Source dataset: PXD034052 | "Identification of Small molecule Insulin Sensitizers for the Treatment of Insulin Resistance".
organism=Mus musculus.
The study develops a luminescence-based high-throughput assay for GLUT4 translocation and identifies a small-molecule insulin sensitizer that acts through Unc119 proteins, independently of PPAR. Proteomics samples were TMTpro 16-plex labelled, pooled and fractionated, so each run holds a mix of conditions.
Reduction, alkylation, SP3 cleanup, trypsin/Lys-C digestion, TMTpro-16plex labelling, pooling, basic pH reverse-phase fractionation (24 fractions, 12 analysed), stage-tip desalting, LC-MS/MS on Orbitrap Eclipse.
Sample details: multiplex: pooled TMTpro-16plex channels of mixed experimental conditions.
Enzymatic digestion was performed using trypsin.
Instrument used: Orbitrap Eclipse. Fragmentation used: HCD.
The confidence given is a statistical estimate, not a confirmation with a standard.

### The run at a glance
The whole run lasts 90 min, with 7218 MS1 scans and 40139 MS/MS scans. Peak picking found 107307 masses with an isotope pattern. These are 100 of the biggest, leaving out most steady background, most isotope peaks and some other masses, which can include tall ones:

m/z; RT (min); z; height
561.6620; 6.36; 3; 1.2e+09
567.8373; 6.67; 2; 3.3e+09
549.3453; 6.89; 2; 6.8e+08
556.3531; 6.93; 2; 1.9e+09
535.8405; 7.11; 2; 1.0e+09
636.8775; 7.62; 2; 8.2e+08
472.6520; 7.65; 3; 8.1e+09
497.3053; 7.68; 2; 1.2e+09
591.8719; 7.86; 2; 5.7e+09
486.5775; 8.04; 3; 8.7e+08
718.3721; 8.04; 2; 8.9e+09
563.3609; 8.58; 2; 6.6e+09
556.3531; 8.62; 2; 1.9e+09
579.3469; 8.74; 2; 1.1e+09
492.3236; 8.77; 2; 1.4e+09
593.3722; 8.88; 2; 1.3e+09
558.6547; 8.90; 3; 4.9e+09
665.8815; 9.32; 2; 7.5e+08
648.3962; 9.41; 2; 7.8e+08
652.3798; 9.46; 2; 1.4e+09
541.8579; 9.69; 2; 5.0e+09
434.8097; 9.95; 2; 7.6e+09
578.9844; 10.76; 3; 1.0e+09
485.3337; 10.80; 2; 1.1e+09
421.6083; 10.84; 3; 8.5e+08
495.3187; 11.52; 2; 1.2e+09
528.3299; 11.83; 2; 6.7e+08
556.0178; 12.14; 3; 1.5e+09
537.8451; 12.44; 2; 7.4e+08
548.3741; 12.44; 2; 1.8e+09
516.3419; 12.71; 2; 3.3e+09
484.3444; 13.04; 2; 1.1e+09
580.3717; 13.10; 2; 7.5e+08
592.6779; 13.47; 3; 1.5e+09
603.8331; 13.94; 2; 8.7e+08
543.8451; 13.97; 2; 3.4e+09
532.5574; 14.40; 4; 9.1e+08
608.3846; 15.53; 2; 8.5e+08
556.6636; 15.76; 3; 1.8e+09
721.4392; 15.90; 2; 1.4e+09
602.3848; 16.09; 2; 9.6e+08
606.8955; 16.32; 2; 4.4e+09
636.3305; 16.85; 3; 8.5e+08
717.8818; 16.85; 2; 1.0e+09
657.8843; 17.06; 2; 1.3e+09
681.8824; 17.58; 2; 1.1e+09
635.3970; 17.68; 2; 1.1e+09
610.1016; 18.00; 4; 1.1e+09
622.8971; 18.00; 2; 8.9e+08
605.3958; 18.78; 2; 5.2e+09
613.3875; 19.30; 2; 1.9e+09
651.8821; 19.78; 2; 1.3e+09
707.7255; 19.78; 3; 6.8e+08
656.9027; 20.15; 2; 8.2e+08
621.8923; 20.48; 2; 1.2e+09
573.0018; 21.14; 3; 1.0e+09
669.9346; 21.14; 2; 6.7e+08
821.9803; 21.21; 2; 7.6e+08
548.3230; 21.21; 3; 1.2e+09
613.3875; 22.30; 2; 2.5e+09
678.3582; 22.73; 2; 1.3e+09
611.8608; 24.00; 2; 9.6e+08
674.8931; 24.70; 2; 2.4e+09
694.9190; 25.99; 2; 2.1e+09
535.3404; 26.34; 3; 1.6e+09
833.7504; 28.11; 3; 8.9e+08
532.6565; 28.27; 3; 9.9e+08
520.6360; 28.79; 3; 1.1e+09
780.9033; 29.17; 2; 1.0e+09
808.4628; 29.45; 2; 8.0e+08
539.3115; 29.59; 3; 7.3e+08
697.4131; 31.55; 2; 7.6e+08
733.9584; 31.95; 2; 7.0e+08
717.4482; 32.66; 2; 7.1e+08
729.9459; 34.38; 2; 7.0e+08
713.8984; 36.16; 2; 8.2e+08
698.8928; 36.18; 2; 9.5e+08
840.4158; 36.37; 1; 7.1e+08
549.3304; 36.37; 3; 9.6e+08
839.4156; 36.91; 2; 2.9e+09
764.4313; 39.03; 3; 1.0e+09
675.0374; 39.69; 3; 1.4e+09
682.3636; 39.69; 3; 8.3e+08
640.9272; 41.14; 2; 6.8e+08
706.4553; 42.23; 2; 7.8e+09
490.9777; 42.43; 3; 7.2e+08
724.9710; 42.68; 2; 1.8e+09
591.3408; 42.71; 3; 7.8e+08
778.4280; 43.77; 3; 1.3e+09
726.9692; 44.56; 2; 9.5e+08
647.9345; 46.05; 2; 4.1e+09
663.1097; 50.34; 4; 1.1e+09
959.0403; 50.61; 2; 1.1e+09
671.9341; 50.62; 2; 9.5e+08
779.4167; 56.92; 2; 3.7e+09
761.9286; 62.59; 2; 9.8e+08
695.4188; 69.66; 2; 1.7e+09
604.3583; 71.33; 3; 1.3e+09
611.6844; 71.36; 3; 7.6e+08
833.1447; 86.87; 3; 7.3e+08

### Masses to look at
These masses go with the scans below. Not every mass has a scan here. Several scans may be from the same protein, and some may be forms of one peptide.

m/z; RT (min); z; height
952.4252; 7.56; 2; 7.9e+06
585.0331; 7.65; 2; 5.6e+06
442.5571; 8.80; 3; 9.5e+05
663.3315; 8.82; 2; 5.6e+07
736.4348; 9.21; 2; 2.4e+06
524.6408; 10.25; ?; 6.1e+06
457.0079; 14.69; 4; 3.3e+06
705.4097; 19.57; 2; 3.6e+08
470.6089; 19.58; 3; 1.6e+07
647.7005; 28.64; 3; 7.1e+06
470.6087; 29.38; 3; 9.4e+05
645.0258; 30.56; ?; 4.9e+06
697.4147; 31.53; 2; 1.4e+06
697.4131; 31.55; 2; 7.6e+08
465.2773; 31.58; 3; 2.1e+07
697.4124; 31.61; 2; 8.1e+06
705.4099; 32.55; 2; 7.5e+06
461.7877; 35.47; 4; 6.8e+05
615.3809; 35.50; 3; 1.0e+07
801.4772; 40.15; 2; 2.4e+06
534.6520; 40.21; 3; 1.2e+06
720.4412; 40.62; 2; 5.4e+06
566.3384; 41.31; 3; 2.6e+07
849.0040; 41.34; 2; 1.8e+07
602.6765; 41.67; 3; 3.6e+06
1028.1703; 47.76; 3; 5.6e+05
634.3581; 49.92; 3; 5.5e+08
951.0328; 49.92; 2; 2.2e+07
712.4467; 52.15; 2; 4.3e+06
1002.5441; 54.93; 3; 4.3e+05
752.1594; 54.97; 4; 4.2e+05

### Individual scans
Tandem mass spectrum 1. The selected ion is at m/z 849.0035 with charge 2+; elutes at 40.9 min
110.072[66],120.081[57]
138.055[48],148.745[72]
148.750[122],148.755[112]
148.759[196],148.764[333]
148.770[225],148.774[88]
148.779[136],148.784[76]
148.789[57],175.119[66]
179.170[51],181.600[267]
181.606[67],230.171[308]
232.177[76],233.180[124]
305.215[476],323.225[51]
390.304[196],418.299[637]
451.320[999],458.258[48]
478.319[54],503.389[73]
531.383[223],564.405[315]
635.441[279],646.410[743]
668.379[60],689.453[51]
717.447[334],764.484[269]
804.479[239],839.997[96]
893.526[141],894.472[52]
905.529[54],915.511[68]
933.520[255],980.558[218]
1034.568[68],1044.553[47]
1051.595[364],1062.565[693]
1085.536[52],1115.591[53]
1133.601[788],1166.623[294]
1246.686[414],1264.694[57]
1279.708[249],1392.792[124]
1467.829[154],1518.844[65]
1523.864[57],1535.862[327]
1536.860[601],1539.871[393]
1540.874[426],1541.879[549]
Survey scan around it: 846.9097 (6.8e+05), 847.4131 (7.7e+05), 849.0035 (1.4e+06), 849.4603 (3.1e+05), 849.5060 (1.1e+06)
Likeliest peptide: [+304.2071]-LLDASEEAIK[+304.2071] (99%)
Labelled peaks:
  451.320 y(1)
  564.405 y(2)
  635.441 y(3)
  764.484 y(4)
  893.526 y(5)
  980.558 y(6)
  1051.595 y(7)
  1166.623 y(8)
  1279.708 y(9)
  418.299 b(1)
  531.383 b(2)
  646.410 b(3)
  717.447 b(4)
  804.479 b(5)
  933.520 b(6)
  1062.565 b(7)
  1133.601 b(8)
  1246.686 b(9)
  1034.568 y(7)-NH3
  915.511 b(6)-H2O
  1044.553 b(7)-H2O
  1115.591 b(8)-H2O
  390.304 a(1)
  503.389 a(2)
  689.453 a(4)
  905.529 a(6)
  839.997 prec-H2O++
  305.215 tag ion

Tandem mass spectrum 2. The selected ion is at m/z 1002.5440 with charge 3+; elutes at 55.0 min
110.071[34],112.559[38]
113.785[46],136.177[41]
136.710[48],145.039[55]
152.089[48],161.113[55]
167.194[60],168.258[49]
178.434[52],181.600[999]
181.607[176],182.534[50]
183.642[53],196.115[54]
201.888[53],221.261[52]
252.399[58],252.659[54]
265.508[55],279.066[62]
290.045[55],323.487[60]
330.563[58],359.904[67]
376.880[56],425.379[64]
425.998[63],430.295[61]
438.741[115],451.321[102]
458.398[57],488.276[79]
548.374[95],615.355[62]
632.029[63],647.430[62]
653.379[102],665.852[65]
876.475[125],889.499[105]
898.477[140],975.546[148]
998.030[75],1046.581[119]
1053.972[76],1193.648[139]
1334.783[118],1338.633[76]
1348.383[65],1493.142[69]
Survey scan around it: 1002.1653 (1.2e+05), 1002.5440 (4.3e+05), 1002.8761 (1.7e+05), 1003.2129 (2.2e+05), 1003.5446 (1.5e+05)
Likeliest peptide: [+304.2071]-AGSINEVAFHPDEPIILSASSDK[+304.2071] (90%)
Labelled peaks:
  451.321 y(1)
  653.379 y(3)
  898.477 y(6)
  1334.783 y(10)
  876.475 b(6)
  975.546 b(7)
  1046.581 b(8)
  1193.648 b(9)
  665.852 b(10)++
  998.030 b(16)++
  110.071 immonium H

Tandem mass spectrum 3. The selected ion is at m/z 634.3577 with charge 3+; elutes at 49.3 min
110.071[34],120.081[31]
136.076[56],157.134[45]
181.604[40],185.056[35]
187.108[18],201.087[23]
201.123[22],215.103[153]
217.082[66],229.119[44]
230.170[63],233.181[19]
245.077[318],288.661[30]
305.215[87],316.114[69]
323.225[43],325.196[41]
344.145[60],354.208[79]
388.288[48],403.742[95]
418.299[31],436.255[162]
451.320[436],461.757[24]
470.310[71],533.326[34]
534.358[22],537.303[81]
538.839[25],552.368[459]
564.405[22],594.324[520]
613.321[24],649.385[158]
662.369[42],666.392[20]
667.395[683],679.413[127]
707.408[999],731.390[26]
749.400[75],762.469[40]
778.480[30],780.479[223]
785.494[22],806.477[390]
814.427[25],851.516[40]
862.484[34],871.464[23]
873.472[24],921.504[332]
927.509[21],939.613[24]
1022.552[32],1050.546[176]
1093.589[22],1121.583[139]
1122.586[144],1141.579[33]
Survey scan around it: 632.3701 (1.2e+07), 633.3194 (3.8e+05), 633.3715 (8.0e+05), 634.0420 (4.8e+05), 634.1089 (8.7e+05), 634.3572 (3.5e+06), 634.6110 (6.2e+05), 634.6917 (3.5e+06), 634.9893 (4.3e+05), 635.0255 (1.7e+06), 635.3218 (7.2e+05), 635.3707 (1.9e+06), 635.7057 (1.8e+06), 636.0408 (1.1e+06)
Likeliest peptide: [+304.2071]-MTGLVDEAIDTK[+304.2071] (99%)
Labelled peaks:
  451.320 y(1)
  552.368 y(2)
  667.395 y(3)
  780.479 y(4)
  851.516 y(5)
  436.255 b(1)
  537.303 b(2)
  594.324 b(3)
  707.408 b(4)
  806.477 b(5)
  921.504 b(6)
  1050.546 b(7)
  1121.583 b(8)
  534.358 y(2)-H2O
  649.385 y(3)-H2O
  325.196 y(3)-H2O++
  762.469 y(4)-H2O
  679.413 a(4)
  778.480 a(5)
  1022.552 a(7)
  1093.589 a(8)
  187.108 internal VD-CO
  201.087 internal EA
  201.123 internal ID-CO
  215.103 internal VD
  217.082 internal DT
  229.119 internal ID
  245.077 internal DE
  316.114 internal DEA
  344.145 internal VDE
  305.215 tag ion
  1122.586 b(8) isotope

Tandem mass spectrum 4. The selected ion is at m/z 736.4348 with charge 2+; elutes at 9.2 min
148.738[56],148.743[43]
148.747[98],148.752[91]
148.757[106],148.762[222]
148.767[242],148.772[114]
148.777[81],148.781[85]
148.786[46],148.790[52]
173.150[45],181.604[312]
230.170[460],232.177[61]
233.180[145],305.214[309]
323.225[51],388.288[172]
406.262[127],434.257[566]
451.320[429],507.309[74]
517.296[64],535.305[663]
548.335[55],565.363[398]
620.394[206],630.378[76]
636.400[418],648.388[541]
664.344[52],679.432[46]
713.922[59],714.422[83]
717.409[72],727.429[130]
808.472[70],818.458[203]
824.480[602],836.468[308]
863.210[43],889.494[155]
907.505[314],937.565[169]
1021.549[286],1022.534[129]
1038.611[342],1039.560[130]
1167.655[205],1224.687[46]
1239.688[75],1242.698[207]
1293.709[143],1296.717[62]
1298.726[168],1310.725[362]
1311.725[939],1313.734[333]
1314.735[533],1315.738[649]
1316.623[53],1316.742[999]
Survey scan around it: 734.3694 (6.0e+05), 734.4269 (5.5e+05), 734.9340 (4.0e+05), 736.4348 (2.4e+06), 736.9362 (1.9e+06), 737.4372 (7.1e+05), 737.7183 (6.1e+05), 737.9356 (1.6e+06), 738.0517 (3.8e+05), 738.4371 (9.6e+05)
Likeliest peptide: [+304.2071]-ETISTANK[+304.2071] (98%)
Labelled peaks:
  451.320 y(1)
  565.363 y(2)
  636.400 y(3)
  824.480 y(5)
  937.565 y(6)
  1038.611 y(7)
  434.257 b(1)
  535.305 b(2)
  648.388 b(3)
  836.468 b(5)
  907.505 b(6)
  1021.549 b(7)
  548.335 y(2)-NH3
  517.296 b(2)-H2O
  630.378 b(3)-H2O
  717.409 b(4)-H2O
  818.458 b(5)-H2O
  889.494 b(6)-H2O
  406.262 a(1)
  507.309 a(2)
  620.394 a(3)
  808.472 a(5)
  727.429 prec-H2O++
  305.214 tag ion

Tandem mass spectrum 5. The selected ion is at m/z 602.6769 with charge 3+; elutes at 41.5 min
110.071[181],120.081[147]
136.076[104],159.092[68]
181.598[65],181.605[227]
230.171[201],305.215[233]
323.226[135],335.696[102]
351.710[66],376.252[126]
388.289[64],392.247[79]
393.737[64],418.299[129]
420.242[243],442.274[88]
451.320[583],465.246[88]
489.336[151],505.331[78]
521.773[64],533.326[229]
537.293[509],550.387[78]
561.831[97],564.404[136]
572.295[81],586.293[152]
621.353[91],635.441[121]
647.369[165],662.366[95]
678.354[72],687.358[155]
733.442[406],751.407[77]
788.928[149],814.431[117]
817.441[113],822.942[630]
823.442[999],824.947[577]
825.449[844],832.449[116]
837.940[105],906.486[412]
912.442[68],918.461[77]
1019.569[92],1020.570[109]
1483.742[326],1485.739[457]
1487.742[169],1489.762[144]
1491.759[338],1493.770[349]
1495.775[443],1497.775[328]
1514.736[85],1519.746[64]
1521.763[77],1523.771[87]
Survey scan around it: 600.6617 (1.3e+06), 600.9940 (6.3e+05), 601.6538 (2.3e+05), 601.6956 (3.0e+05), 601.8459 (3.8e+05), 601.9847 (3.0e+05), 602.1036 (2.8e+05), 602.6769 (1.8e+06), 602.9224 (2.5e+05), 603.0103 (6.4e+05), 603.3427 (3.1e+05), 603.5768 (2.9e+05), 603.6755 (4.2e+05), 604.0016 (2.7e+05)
Relative to scan 1, the neutral mass is about 109.02 Da heavier. Shared peaks include scan 1's y(1), y(2) and y(3).
Likeliest peptide: [+304.2071]-SLLDASEEAIK[+304.2071] plus a sodium ion in place of a proton (+21.982 Da), site not determined (90%)
Labelled peaks:
  451.320 y(1)
  564.404 y(2)
  635.441 y(3)
  393.737 y(4)++
  537.293 y(7)++
  392.247 b(1)
  505.331 b(2)
  733.442 b(4)
  586.293 y(8)-NH3++
  305.215 tag ion

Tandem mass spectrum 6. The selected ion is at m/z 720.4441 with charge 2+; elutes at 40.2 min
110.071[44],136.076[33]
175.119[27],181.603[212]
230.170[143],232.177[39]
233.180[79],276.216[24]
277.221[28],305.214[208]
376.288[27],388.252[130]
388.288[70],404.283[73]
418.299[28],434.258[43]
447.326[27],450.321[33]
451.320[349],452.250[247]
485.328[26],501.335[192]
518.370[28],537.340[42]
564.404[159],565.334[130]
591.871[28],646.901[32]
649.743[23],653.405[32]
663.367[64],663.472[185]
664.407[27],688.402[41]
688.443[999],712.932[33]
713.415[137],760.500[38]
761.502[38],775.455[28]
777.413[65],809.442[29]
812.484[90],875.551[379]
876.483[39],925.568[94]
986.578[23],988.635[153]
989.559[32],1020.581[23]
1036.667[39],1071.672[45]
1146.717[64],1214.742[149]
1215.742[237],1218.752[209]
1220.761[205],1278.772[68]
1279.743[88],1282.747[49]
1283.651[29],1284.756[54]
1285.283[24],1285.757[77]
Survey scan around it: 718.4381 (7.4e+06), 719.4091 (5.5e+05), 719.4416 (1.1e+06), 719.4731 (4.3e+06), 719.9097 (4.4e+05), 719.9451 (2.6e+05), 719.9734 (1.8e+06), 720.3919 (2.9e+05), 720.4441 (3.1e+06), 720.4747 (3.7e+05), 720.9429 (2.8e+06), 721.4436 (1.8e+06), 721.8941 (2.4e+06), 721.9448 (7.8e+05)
Likeliest peptide: [+304.2071]-M[+15.9949]LPDVLK[+304.2071] (95%)
Labelled peaks:
  451.320 y(1)
  564.404 y(2)
  663.472 y(3)
  875.551 y(5)
  988.635 y(6)
  452.250 b(1)
  565.334 b(2)
  777.413 b(4)
  876.483 b(5)
  989.559 b(6)
  501.335 b(2)-CH4SO
  713.415 b(4)-CH4SO
  812.484 b(5)-CH4SO
  925.568 b(6)-CH4SO
  537.340 a(2)
  688.443 prec-CH4SO++
  305.214 tag ion

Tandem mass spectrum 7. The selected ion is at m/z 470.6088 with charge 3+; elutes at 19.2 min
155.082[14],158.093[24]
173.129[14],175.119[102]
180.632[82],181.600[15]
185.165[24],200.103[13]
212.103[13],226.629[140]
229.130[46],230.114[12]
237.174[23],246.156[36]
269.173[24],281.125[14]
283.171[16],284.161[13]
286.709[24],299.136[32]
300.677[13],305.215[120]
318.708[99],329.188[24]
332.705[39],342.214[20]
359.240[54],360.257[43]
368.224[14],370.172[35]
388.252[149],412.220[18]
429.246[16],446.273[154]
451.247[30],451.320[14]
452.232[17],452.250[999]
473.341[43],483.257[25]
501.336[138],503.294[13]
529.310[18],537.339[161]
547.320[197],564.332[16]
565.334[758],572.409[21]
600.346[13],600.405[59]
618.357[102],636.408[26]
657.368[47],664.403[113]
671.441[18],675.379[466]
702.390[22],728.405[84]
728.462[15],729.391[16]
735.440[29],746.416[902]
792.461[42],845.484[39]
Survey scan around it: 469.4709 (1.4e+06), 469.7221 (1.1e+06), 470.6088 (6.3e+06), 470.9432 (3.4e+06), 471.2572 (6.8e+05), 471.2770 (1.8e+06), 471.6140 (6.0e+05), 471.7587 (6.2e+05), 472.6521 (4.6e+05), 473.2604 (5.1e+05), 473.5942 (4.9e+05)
Likeliest peptide: [+304.2071]-M[+15.9949]LVAGATSIAR (99%)
Labelled peaks:
  175.119 y(1)
  246.156 y(2)
  359.240 y(3)
  446.273 y(4)
  547.320 y(5)
  618.357 y(6)
  675.379 y(7)
  746.416 y(8)
  845.484 y(9)
  452.250 b(1)
  565.334 b(2)
  664.403 b(3)
  735.440 b(4)
  792.461 b(5)
  158.093 y(1)-NH3
  229.130 y(2)-NH3
  342.214 y(3)-NH3
  429.246 y(4)-NH3
  529.310 y(5)-H2O
  600.346 y(6)-H2O
  300.677 y(6)-H2O++
  657.368 y(7)-H2O
  329.188 y(7)-H2O++
  728.405 y(8)-H2O
  729.391 y(8)-NH3
  501.336 b(2)-CH4SO
  600.405 b(3)-CH4SO
  671.441 b(4)-CH4SO
  728.462 b(5)-CH4SO
  537.339 a(2)
  636.408 a(3)
  200.103 internal AGA
  212.103 internal GAT-H2O
  230.114 internal GAT
  305.215 tag ion

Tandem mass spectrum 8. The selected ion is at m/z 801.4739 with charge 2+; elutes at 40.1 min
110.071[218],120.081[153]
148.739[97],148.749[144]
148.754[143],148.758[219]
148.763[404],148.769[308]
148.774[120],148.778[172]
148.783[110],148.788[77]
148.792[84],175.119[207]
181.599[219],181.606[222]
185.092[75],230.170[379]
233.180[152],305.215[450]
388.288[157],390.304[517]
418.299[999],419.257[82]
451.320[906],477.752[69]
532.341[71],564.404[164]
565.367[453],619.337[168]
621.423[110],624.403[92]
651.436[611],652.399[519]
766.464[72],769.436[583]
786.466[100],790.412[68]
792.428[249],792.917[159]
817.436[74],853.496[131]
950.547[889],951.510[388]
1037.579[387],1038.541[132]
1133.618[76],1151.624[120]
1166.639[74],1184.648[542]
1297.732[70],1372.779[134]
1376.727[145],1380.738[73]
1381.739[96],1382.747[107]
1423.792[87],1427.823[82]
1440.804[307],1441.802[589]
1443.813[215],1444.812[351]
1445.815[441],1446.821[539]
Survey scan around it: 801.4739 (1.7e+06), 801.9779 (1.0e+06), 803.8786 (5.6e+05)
Likeliest peptide: [+304.2071]-IFSPSDSLK[+304.2071] (99%)
Labelled peaks:
  451.320 y(1)
  564.404 y(2)
  651.436 y(3)
  766.464 y(4)
  853.496 y(5)
  950.547 y(6)
  1037.579 y(7)
  1184.648 y(8)
  418.299 b(1)
  565.367 b(2)
  652.399 b(3)
  951.510 b(6)
  1038.541 b(7)
  1151.624 b(8)
  1166.639 y(8)-H2O
  1133.618 b(8)-H2O
  390.304 a(1)
  624.403 a(3)
  185.092 internal SP
  120.081 immonium F
  305.215 tag ion

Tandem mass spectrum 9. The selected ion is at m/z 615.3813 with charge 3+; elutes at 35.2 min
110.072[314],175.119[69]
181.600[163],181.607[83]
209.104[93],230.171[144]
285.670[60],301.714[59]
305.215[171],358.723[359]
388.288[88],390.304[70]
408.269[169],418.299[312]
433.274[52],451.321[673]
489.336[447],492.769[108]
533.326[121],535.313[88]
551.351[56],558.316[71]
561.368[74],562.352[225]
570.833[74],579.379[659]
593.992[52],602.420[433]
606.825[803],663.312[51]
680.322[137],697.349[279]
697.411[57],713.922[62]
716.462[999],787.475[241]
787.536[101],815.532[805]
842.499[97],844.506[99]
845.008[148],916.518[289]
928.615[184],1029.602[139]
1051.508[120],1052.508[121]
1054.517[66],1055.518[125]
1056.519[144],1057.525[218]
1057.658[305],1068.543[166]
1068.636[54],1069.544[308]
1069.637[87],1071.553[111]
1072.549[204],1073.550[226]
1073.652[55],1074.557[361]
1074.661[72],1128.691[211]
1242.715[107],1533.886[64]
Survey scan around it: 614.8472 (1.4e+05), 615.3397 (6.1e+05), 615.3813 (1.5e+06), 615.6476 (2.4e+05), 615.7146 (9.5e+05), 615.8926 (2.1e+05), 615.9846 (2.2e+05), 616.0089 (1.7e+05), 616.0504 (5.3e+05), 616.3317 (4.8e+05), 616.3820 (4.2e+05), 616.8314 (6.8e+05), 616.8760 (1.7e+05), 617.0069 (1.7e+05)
Likeliest peptide: [+304.2071]-IAINVIEAHQK[+304.2071] (99%)
Labelled peaks:
  451.321 y(1)
  579.379 y(2)
  358.723 y(3)++
  787.475 y(4)
  916.518 y(5)
  1029.602 y(6)
  1242.715 y(8)
  713.922 y(10)++
  418.299 b(1)
  489.336 b(2)
  602.420 b(3)
  716.462 b(4)
  815.532 b(5)
  928.615 b(6)
  1057.658 b(7)
  1128.691 b(8)
  697.411 b(10)++
  561.368 y(2)-H2O
  562.352 y(2)-NH3
  390.304 a(1)
  787.536 a(5)
  209.104 internal AH
  110.072 immonium H
  305.215 tag ion

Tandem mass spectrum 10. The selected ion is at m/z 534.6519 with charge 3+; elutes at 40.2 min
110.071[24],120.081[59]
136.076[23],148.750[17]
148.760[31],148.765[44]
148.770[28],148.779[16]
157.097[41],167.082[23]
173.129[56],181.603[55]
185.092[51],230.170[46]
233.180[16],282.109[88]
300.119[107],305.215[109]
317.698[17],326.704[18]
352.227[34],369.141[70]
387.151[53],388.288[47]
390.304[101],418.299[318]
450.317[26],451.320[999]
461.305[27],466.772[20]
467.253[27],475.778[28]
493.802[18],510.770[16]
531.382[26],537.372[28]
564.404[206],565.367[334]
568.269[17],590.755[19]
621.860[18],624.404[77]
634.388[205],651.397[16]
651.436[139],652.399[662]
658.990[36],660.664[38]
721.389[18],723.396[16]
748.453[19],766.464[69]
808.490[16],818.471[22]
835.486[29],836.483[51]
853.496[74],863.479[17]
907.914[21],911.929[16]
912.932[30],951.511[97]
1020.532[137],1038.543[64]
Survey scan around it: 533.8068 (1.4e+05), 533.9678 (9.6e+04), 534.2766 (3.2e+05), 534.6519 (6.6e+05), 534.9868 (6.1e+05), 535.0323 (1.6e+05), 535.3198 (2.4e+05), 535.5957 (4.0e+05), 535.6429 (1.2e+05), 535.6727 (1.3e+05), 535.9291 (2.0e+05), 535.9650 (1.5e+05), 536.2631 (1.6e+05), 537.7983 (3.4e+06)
The same neutral mass as scan 8, at another charge and at about the same time. The peaks in common include scan 8's b(3), b(6), b(7), y(1), y(2), y(3), y(4) and y(5).
Likeliest peptide: [+304.2071]-IFSPSDSLK[+304.2071] (99%)
Labelled peaks:
  451.320 y(1)
  564.404 y(2)
  651.436 y(3)
  766.464 y(4)
  853.496 y(5)
  475.778 y(6)++
  418.299 b(1)
  565.367 b(2)
  652.399 b(3)
  836.483 b(5)
  951.511 b(6)
  1038.543 b(7)
  748.453 y(4)-H2O
  835.486 y(5)-H2O
  466.772 y(6)-H2O++
  634.388 b(3)-H2O
  818.471 b(5)-H2O
  1020.532 b(7)-H2O
  390.304 a(1)
  537.372 a(2)
  624.404 a(3)
  808.490 a(5)
  157.097 internal SP-CO
  167.082 internal SP-H2O
  185.092 internal SP
  282.109 internal PSD-H2O
  300.119 internal PSD
  387.151 internal SPSD
  120.081 immonium F
  305.215 tag ion

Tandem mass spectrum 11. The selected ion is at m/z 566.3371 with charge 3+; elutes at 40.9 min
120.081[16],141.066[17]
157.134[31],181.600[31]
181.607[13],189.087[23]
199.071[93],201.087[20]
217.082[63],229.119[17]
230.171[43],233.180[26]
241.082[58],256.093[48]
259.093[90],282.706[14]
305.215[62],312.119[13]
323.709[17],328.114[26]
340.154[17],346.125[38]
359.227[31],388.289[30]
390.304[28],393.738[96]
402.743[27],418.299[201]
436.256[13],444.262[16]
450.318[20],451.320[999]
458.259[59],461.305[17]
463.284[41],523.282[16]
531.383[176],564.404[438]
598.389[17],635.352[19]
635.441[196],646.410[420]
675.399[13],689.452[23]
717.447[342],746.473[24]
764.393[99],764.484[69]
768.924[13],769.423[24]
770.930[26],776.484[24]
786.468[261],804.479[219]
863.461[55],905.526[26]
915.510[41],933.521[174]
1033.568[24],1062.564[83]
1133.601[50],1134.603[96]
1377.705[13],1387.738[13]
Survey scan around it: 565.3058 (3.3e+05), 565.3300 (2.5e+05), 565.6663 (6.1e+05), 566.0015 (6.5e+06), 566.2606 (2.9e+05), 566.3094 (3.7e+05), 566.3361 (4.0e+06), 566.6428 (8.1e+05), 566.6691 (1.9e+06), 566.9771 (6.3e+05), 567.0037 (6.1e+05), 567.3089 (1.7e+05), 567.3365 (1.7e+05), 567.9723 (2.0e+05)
The same neutral mass as scan 1, in a different charge state and at about the same time. The peaks in common include that scan's b(5), b(6), b(7), b(8), y(1), y(2), y(3) and y(4).
Likeliest peptide: [+304.2071]-LLDASEEAIK[+304.2071] (99%)
Labelled peaks:
  451.320 y(1)
  564.404 y(2)
  282.706 y(2)++
  635.441 y(3)
  764.484 y(4)
  418.299 b(1)
  531.383 b(2)
  646.410 b(3)
  717.447 b(4)
  804.479 b(5)
  933.521 b(6)
  1062.564 b(7)
  1133.601 b(8)
  746.473 y(4)-H2O
  786.468 b(5)-H2O
  915.510 b(6)-H2O
  390.304 a(1)
  689.452 a(4)
  776.484 a(5)
  905.526 a(6)
  189.087 internal SE-CO
  199.071 internal SE-H2O
  201.087 internal EA
  217.082 internal SE
  229.119 internal LD
  241.082 internal EE-H2O
  259.093 internal EE
  328.114 internal SEE-H2O
  346.125 internal SEE
  305.215 tag ion

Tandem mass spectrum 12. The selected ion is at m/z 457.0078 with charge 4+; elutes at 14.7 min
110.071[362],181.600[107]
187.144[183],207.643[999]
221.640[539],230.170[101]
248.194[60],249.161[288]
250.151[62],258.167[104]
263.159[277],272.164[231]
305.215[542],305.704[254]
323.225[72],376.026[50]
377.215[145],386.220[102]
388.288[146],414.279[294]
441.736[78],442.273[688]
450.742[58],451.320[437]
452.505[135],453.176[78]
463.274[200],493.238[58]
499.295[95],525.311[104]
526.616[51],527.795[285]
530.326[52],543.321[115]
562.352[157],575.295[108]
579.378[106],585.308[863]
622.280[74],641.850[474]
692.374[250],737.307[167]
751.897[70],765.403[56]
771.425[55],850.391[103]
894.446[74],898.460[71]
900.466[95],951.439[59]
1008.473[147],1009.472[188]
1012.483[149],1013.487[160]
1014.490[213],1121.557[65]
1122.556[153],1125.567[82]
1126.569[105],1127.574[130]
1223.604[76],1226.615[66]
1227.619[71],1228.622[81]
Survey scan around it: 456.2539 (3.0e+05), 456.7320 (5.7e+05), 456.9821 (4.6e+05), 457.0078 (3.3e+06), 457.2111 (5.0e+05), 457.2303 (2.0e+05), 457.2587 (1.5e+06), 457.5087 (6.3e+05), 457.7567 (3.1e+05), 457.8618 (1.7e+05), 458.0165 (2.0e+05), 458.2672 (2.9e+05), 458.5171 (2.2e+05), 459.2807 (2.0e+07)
Likeliest peptide: unassigned

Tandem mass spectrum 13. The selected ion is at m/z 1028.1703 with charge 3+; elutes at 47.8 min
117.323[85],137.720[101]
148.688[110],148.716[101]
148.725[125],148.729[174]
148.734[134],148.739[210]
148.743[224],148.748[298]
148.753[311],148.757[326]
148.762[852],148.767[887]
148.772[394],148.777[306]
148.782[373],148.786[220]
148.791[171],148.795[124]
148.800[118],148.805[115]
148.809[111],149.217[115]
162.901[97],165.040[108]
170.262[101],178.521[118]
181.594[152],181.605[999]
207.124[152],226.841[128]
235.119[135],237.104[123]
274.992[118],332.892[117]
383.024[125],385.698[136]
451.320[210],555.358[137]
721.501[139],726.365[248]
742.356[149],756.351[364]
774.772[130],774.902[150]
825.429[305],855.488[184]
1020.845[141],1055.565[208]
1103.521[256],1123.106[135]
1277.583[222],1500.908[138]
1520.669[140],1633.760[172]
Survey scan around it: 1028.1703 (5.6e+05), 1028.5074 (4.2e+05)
Likeliest peptide: [+304.2071]-EYEVYDSSPHLEC[+57.0215]LAEFQEK[+304.2071] isolated at M+1 (80%)
Labelled peaks:
  451.320 y(1)
  855.488 y(4)
  1055.565 y(6)
  726.365 b(3)
  825.429 b(4)
  1103.521 b(6)
  1277.583 b(8)
  756.351 b(10)++

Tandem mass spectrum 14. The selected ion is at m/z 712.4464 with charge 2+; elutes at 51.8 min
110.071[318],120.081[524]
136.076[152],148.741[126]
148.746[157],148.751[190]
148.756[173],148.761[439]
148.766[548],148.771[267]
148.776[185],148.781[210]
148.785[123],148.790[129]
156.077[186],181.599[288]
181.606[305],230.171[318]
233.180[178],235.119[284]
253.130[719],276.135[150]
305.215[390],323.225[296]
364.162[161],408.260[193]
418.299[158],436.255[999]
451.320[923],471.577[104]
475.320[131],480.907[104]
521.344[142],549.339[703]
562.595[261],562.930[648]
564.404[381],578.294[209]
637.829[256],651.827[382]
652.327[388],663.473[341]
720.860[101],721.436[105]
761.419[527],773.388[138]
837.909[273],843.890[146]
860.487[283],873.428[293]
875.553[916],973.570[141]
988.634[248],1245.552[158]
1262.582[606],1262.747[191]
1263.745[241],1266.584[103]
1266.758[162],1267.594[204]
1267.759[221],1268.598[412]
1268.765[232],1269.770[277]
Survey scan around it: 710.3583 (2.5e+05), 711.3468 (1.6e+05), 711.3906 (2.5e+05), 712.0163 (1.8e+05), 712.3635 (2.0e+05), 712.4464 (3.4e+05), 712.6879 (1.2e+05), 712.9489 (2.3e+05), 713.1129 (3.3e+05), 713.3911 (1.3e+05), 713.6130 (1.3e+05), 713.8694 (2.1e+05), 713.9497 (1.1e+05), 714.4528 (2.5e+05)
Compared with scan 6, this peptide measures about 16.00 Da lighter. The peaks in common include scan 6's y(1), y(2), y(3), y(5) and y(6). Moved by the same mass: that scan's b(1) to 436.255, b(2) to 549.339, b(4) to 761.419, b(5) to 860.487, b(6) to 973.570.
Likeliest peptide: [+304.2071]-MLPDVLK[+304.2071] (90%)
Labelled peaks:
  451.320 y(1)
  564.404 y(2)
  663.473 y(3)
  875.553 y(5)
  988.634 y(6)
  436.255 b(1)
  549.339 b(2)
  761.419 b(4)
  860.487 b(5)
  973.570 b(6)
  408.260 a(1)
  521.344 a(2)
  305.215 tag ion

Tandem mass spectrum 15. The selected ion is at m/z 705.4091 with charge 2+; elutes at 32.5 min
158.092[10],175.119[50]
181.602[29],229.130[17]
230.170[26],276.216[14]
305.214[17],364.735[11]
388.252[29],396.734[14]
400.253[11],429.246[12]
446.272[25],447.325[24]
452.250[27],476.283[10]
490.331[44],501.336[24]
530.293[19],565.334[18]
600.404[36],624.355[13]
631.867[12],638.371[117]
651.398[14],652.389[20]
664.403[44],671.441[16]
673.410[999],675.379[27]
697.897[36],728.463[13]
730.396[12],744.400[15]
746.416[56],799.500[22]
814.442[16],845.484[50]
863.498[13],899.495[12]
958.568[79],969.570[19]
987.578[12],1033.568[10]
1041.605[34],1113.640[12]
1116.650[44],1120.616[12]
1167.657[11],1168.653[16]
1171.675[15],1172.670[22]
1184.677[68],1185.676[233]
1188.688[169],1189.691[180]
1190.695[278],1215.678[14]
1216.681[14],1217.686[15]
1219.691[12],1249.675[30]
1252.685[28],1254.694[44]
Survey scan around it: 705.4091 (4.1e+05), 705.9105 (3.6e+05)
Same neutral mass as scan 7, at another charge, but 13 min later. The peaks in common include scan 7's b(1), b(2), b(3), y(1), y(4), y(7), y(8) and y(9).
Likeliest peptide: [+304.2071]-M[+15.9949]LVAGATSIAR (90%)
Labelled peaks:
  175.119 y(1)
  446.272 y(4)
  675.379 y(7)
  746.416 y(8)
  845.484 y(9)
  958.568 y(10)
  452.250 b(1)
  565.334 b(2)
  664.403 b(3)
  863.498 b(6)
  158.092 y(1)-NH3
  229.130 y(2)-NH3
  429.246 y(4)-NH3
  530.293 y(5)-NH3
  501.336 b(2)-CH4SO
  600.404 b(3)-CH4SO
  671.441 b(4)-CH4SO
  728.463 b(5)-CH4SO
  799.500 b(6)-CH4SO
  987.578 b(8)-CH4SO
  1033.568 b(8)-H2O
  1217.686 b(10)-H2O
  673.410 prec-CH4SO++
  305.214 tag ion

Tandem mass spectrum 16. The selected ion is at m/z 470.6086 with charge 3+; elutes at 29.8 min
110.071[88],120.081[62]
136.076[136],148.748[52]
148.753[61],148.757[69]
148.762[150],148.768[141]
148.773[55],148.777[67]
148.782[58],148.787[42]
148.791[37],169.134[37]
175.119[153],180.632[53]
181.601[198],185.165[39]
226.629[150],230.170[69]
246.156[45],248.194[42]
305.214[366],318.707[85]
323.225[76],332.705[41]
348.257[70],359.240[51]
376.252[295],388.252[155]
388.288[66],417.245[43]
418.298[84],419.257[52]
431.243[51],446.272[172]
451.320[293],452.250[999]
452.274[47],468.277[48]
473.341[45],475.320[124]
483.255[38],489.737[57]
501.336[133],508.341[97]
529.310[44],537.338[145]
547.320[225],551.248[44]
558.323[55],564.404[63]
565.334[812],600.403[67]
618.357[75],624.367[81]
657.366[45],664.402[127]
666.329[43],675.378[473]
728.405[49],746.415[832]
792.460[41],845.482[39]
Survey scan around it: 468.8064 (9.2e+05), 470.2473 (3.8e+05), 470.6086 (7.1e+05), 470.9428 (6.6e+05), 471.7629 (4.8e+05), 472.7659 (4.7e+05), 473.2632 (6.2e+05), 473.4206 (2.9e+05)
Same neutral mass as scan 15, at another charge, but 3 min earlier. Recurring here: that scan's b(1), b(2), b(3), y(1), y(4), y(7), y(8) and y(9).
Likeliest peptide: [+304.2071]-M[+15.9949]LVAGATSIAR (99%)
Labelled peaks:
  175.119 y(1)
  246.156 y(2)
  359.240 y(3)
  446.272 y(4)
  547.320 y(5)
  618.357 y(6)
  675.378 y(7)
  746.415 y(8)
  845.482 y(9)
  452.250 b(1)
  565.334 b(2)
  664.402 b(3)
  792.460 b(5)
  529.310 y(5)-H2O
  657.366 y(7)-H2O
  728.405 y(8)-H2O
  501.336 b(2)-CH4SO
  600.403 b(3)-CH4SO
  537.338 a(2)
  305.214 tag ion

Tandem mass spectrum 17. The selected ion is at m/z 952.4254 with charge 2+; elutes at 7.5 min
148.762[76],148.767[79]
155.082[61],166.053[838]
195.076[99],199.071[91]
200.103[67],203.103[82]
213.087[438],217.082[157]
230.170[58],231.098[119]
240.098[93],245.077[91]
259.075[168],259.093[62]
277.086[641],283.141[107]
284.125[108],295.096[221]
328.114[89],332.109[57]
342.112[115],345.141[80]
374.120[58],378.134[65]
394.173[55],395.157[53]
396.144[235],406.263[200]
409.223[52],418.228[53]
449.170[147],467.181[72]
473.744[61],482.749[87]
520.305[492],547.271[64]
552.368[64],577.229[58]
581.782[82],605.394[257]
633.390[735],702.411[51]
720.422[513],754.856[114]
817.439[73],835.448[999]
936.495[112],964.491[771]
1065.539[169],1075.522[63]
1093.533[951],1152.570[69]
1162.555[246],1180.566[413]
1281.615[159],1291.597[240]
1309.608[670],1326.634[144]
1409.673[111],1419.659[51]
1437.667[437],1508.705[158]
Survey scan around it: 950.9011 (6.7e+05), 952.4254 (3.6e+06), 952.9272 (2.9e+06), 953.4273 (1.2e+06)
Likeliest peptide: [+304.2071]-TNISDEESEQATEM[+15.9949] (99%)
Labelled peaks:
  166.053 y(1)
  295.096 y(2)
  396.144 y(3)
  467.181 y(4)
  406.263 b(1)
  520.305 b(2)
  633.390 b(3)
  720.422 b(4)
  835.448 b(5)
  964.491 b(6)
  1093.533 b(7)
  1180.566 b(8)
  1309.608 b(9)
  1437.667 b(10)
  1508.705 b(11)
  231.098 y(2)-CH4SO
  277.086 y(2)-H2O
  378.134 y(3)-H2O
  449.170 y(4)-H2O
  577.229 y(5)-H2O
  702.411 b(4)-H2O
  817.439 b(5)-H2O
  1075.522 b(7)-H2O
  1162.555 b(8)-H2O
  1291.597 b(9)-H2O
  1419.659 b(10)-H2O
  605.394 a(3)
  936.495 a(6)
  1065.539 a(7)
  1152.570 a(8)
  1281.615 a(9)
  1409.673 a(10)
  199.071 internal ES-H2O
  200.103 internal QA
  217.082 internal ES
  245.077 internal DE
  259.093 internal EE
  332.109 internal SDE
  345.141 internal SEQ
  374.120 internal DEE

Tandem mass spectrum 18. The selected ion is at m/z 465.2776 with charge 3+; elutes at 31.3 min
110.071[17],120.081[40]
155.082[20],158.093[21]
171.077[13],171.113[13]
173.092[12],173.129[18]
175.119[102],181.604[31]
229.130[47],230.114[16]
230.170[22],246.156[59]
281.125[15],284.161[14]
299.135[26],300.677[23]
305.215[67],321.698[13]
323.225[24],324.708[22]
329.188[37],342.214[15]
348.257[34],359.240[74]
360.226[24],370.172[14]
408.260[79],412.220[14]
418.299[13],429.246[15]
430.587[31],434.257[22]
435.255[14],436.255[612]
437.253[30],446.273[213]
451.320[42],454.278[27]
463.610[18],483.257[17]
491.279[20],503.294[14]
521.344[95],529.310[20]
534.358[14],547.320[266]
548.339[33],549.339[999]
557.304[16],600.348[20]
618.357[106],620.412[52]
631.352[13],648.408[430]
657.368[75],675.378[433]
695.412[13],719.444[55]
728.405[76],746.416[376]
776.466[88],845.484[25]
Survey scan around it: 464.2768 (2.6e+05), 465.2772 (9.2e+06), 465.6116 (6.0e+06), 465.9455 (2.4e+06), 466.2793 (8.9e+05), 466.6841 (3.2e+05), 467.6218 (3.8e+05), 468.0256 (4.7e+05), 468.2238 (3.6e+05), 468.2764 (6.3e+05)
Relative to scan 15, this peptide measures about 15.99 Da lighter. The peaks in common include that scan's y(1), y(4), y(7), y(8) and y(9). Moved by the same mass: that scan's b(1) to 436.255, b(2) to 549.339, b(3) to 648.408.
Likeliest peptide: [+304.2071]-MLVAGATSIAR (99%)
Labelled peaks:
  175.119 y(1)
  246.156 y(2)
  359.240 y(3)
  446.273 y(4)
  547.320 y(5)
  618.357 y(6)
  675.378 y(7)
  746.416 y(8)
  845.484 y(9)
  436.255 b(1)
  549.339 b(2)
  648.408 b(3)
  719.444 b(4)
  776.466 b(5)
  158.093 y(1)-NH3
  229.130 y(2)-NH3
  342.214 y(3)-NH3
  429.246 y(4)-NH3
  529.310 y(5)-H2O
  600.348 y(6)-H2O
  300.677 y(6)-H2O++
  657.368 y(7)-H2O
  329.188 y(7)-H2O++
  728.405 y(8)-H2O
  408.260 a(1)
  521.344 a(2)
  620.412 a(3)
  155.082 internal AT-H2O
  171.113 internal VA
  173.092 internal AT
  230.114 internal GAT
  305.215 tag ion

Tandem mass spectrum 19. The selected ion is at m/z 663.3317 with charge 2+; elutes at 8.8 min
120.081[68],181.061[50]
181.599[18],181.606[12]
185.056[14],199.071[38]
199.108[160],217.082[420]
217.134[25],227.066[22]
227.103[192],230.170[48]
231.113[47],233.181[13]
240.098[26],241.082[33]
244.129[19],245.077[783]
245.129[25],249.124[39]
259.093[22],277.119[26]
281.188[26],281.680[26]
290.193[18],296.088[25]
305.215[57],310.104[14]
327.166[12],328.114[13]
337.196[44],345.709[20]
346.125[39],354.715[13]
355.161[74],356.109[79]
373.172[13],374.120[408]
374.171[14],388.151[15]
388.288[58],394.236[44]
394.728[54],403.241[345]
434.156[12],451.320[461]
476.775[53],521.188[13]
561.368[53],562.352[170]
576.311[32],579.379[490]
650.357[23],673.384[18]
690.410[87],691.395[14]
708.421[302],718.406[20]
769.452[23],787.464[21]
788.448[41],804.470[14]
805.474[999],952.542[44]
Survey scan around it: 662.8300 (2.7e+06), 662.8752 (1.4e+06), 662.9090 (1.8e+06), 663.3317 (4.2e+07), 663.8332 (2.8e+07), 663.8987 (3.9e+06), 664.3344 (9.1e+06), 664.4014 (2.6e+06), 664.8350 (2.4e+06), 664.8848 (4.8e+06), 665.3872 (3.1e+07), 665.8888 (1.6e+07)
Likeliest peptide: DEEFPEQK[+304.2071] (99%)
Labelled peaks:
  451.320 y(1)
  579.379 y(2)
  708.421 y(3)
  805.474 y(4)
  403.241 y(4)++
  952.542 y(5)
  476.775 y(5)++
  245.077 b(2)
  374.120 b(3)
  521.188 b(4)
  561.368 y(2)-H2O
  562.352 y(2)-NH3
  690.410 y(3)-H2O
  691.395 y(3)-NH3
  787.464 y(4)-H2O
  788.448 y(4)-NH3
  394.236 y(4)-H2O++
  394.728 y(4)-NH3++
  227.066 b(2)-H2O
  356.109 b(3)-H2O
  217.082 a(2)
  346.125 a(3)
  199.108 internal PE-CO
  217.134 internal FP-CO
  227.103 internal PE
  241.082 internal EE-H2O
  245.129 internal FP
  249.124 internal EF-CO
  259.093 internal EE
  277.119 internal EF
  355.161 internal PEQ
  374.171 internal EFP
  120.081 immonium F
  305.215 tag ion

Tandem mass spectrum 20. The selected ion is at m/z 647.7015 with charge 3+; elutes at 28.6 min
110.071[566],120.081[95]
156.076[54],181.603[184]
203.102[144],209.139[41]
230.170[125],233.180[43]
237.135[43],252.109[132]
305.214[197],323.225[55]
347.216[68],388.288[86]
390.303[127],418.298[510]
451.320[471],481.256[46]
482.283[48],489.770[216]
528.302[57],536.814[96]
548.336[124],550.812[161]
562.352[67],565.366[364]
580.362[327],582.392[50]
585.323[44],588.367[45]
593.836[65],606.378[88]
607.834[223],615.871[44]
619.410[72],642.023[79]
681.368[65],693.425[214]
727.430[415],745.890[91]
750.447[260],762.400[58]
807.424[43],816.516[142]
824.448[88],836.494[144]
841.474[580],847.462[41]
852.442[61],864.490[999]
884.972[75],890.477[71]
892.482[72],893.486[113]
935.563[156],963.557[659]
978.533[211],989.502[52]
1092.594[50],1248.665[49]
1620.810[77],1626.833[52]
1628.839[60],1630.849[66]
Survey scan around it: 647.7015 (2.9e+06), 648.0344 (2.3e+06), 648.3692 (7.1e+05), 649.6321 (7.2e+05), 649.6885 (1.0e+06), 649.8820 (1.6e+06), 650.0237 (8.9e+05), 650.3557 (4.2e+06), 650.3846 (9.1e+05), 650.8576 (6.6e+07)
Likeliest peptide: [+304.2071]-IFQGNVHNFEK[+304.2071] (99%)
Labelled peaks:
  451.320 y(1)
  580.362 y(2)
  727.430 y(3)
  841.474 y(4)
  978.533 y(5)
  489.770 y(5)++
  1248.665 y(8)
  762.400 y(10)++
  418.298 b(1)
  565.366 b(2)
  693.425 b(3)
  750.447 b(4)
  864.490 b(5)
  963.557 b(6)
  550.812 b(7)++
  607.834 b(8)++
  681.368 b(9)++
  745.890 b(10)++
  562.352 y(2)-H2O
  824.448 y(4)-NH3
  481.256 y(5)-NH3++
  847.462 b(5)-NH3
  390.303 a(1)
  836.494 a(5)
  935.563 a(6)
  642.023 prec-NH3+++
  209.139 internal VH-CO
  237.135 internal VH
  252.109 internal HN
  110.071 immonium H
  120.081 immonium F
  305.214 tag ion

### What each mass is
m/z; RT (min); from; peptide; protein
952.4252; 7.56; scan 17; [+304.2071]-TNISDEESEQATEM[+15.9949]; Vcl
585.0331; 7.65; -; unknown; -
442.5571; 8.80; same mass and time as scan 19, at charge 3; DEEFPEQK[+304.2071]; Vcl
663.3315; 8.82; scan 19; DEEFPEQK[+304.2071]; Vcl
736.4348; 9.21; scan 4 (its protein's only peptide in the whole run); [+304.2071]-ETISTANK[+304.2071]; Spc25 (rests on one peptide)
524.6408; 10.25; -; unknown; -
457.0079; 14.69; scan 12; unknown; -
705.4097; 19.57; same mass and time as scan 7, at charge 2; [+304.2071]-M[+15.9949]LVAGATSIAR; Vcl
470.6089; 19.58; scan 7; [+304.2071]-M[+15.9949]LVAGATSIAR; Vcl
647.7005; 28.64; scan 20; [+304.2071]-IFQGNVHNFEK[+304.2071]; Snrnp40
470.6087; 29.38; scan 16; [+304.2071]-M[+15.9949]LVAGATSIAR; Vcl
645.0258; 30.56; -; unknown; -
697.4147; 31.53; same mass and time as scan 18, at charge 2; [+304.2071]-MLVAGATSIAR; Vcl
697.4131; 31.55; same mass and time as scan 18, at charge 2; [+304.2071]-MLVAGATSIAR; Vcl
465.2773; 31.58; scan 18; [+304.2071]-MLVAGATSIAR; Vcl
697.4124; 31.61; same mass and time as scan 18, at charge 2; [+304.2071]-MLVAGATSIAR; Vcl
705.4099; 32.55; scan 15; [+304.2071]-M[+15.9949]LVAGATSIAR; Vcl
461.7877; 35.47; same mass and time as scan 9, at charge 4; [+304.2071]-IAINVIEAHQK[+304.2071]; Atxn10
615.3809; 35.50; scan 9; [+304.2071]-IAINVIEAHQK[+304.2071]; Atxn10
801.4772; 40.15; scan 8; [+304.2071]-IFSPSDSLK[+304.2071]; Atxn10
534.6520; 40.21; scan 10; [+304.2071]-IFSPSDSLK[+304.2071]; Atxn10
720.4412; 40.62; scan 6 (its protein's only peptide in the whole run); [+304.2071]-M[+15.9949]LPDVLK[+304.2071]; Caap1 (rests on one peptide)
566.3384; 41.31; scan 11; [+304.2071]-LLDASEEAIK[+304.2071]; Vcl
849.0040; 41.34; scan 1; [+304.2071]-LLDASEEAIK[+304.2071]; Vcl
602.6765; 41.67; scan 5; [+304.2071]-SLLDASEEAIK[+304.2071] with a sodium ion in place of a proton (+21.982 Da); the site is not settled; Vcl
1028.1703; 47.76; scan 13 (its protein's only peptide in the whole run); [+304.2071]-EYEVYDSSPHLEC[+57.0215]LAEFQEK[+304.2071] isolated at M+1 (uncertain); Spc25, if the peptide is right (rests on one peptide)
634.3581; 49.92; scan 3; [+304.2071]-MTGLVDEAIDTK[+304.2071]; Vcl
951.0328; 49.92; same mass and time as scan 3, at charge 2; [+304.2071]-MTGLVDEAIDTK[+304.2071]; Vcl
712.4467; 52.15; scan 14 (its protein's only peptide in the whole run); [+304.2071]-MLPDVLK[+304.2071]; Caap1 (rests on one peptide)
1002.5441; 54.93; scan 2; [+304.2071]-AGSINEVAFHPDEPIILSASSDK[+304.2071]; Snrnp40
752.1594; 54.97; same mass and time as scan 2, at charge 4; [+304.2071]-AGSINEVAFHPDEPIILSASSDK[+304.2071]; Snrnp40

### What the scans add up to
- Scans 1, 3, 5, 7, 11, 15, 16, 17, 18 and 19: 6 peptides of Vinculin (Vcl, Q64727). These scans cover residues 709-731, 748-758, 882-889 and 1009-1022 of its 1066 residues.
- Scans 2 and 20: 2 peptides of U5 small nuclear ribonucleoprotein 40 kDa protein (Snrnp40, Q6PE01). These scans cover residues 277-287 and 328-350 of its 358 residues.
- Scans 8, 9 and 10: 2 peptides of Ataxin-10 (Atxn10, P28658). These scans cover residues 199-209 and 350-358 of its 475 residues.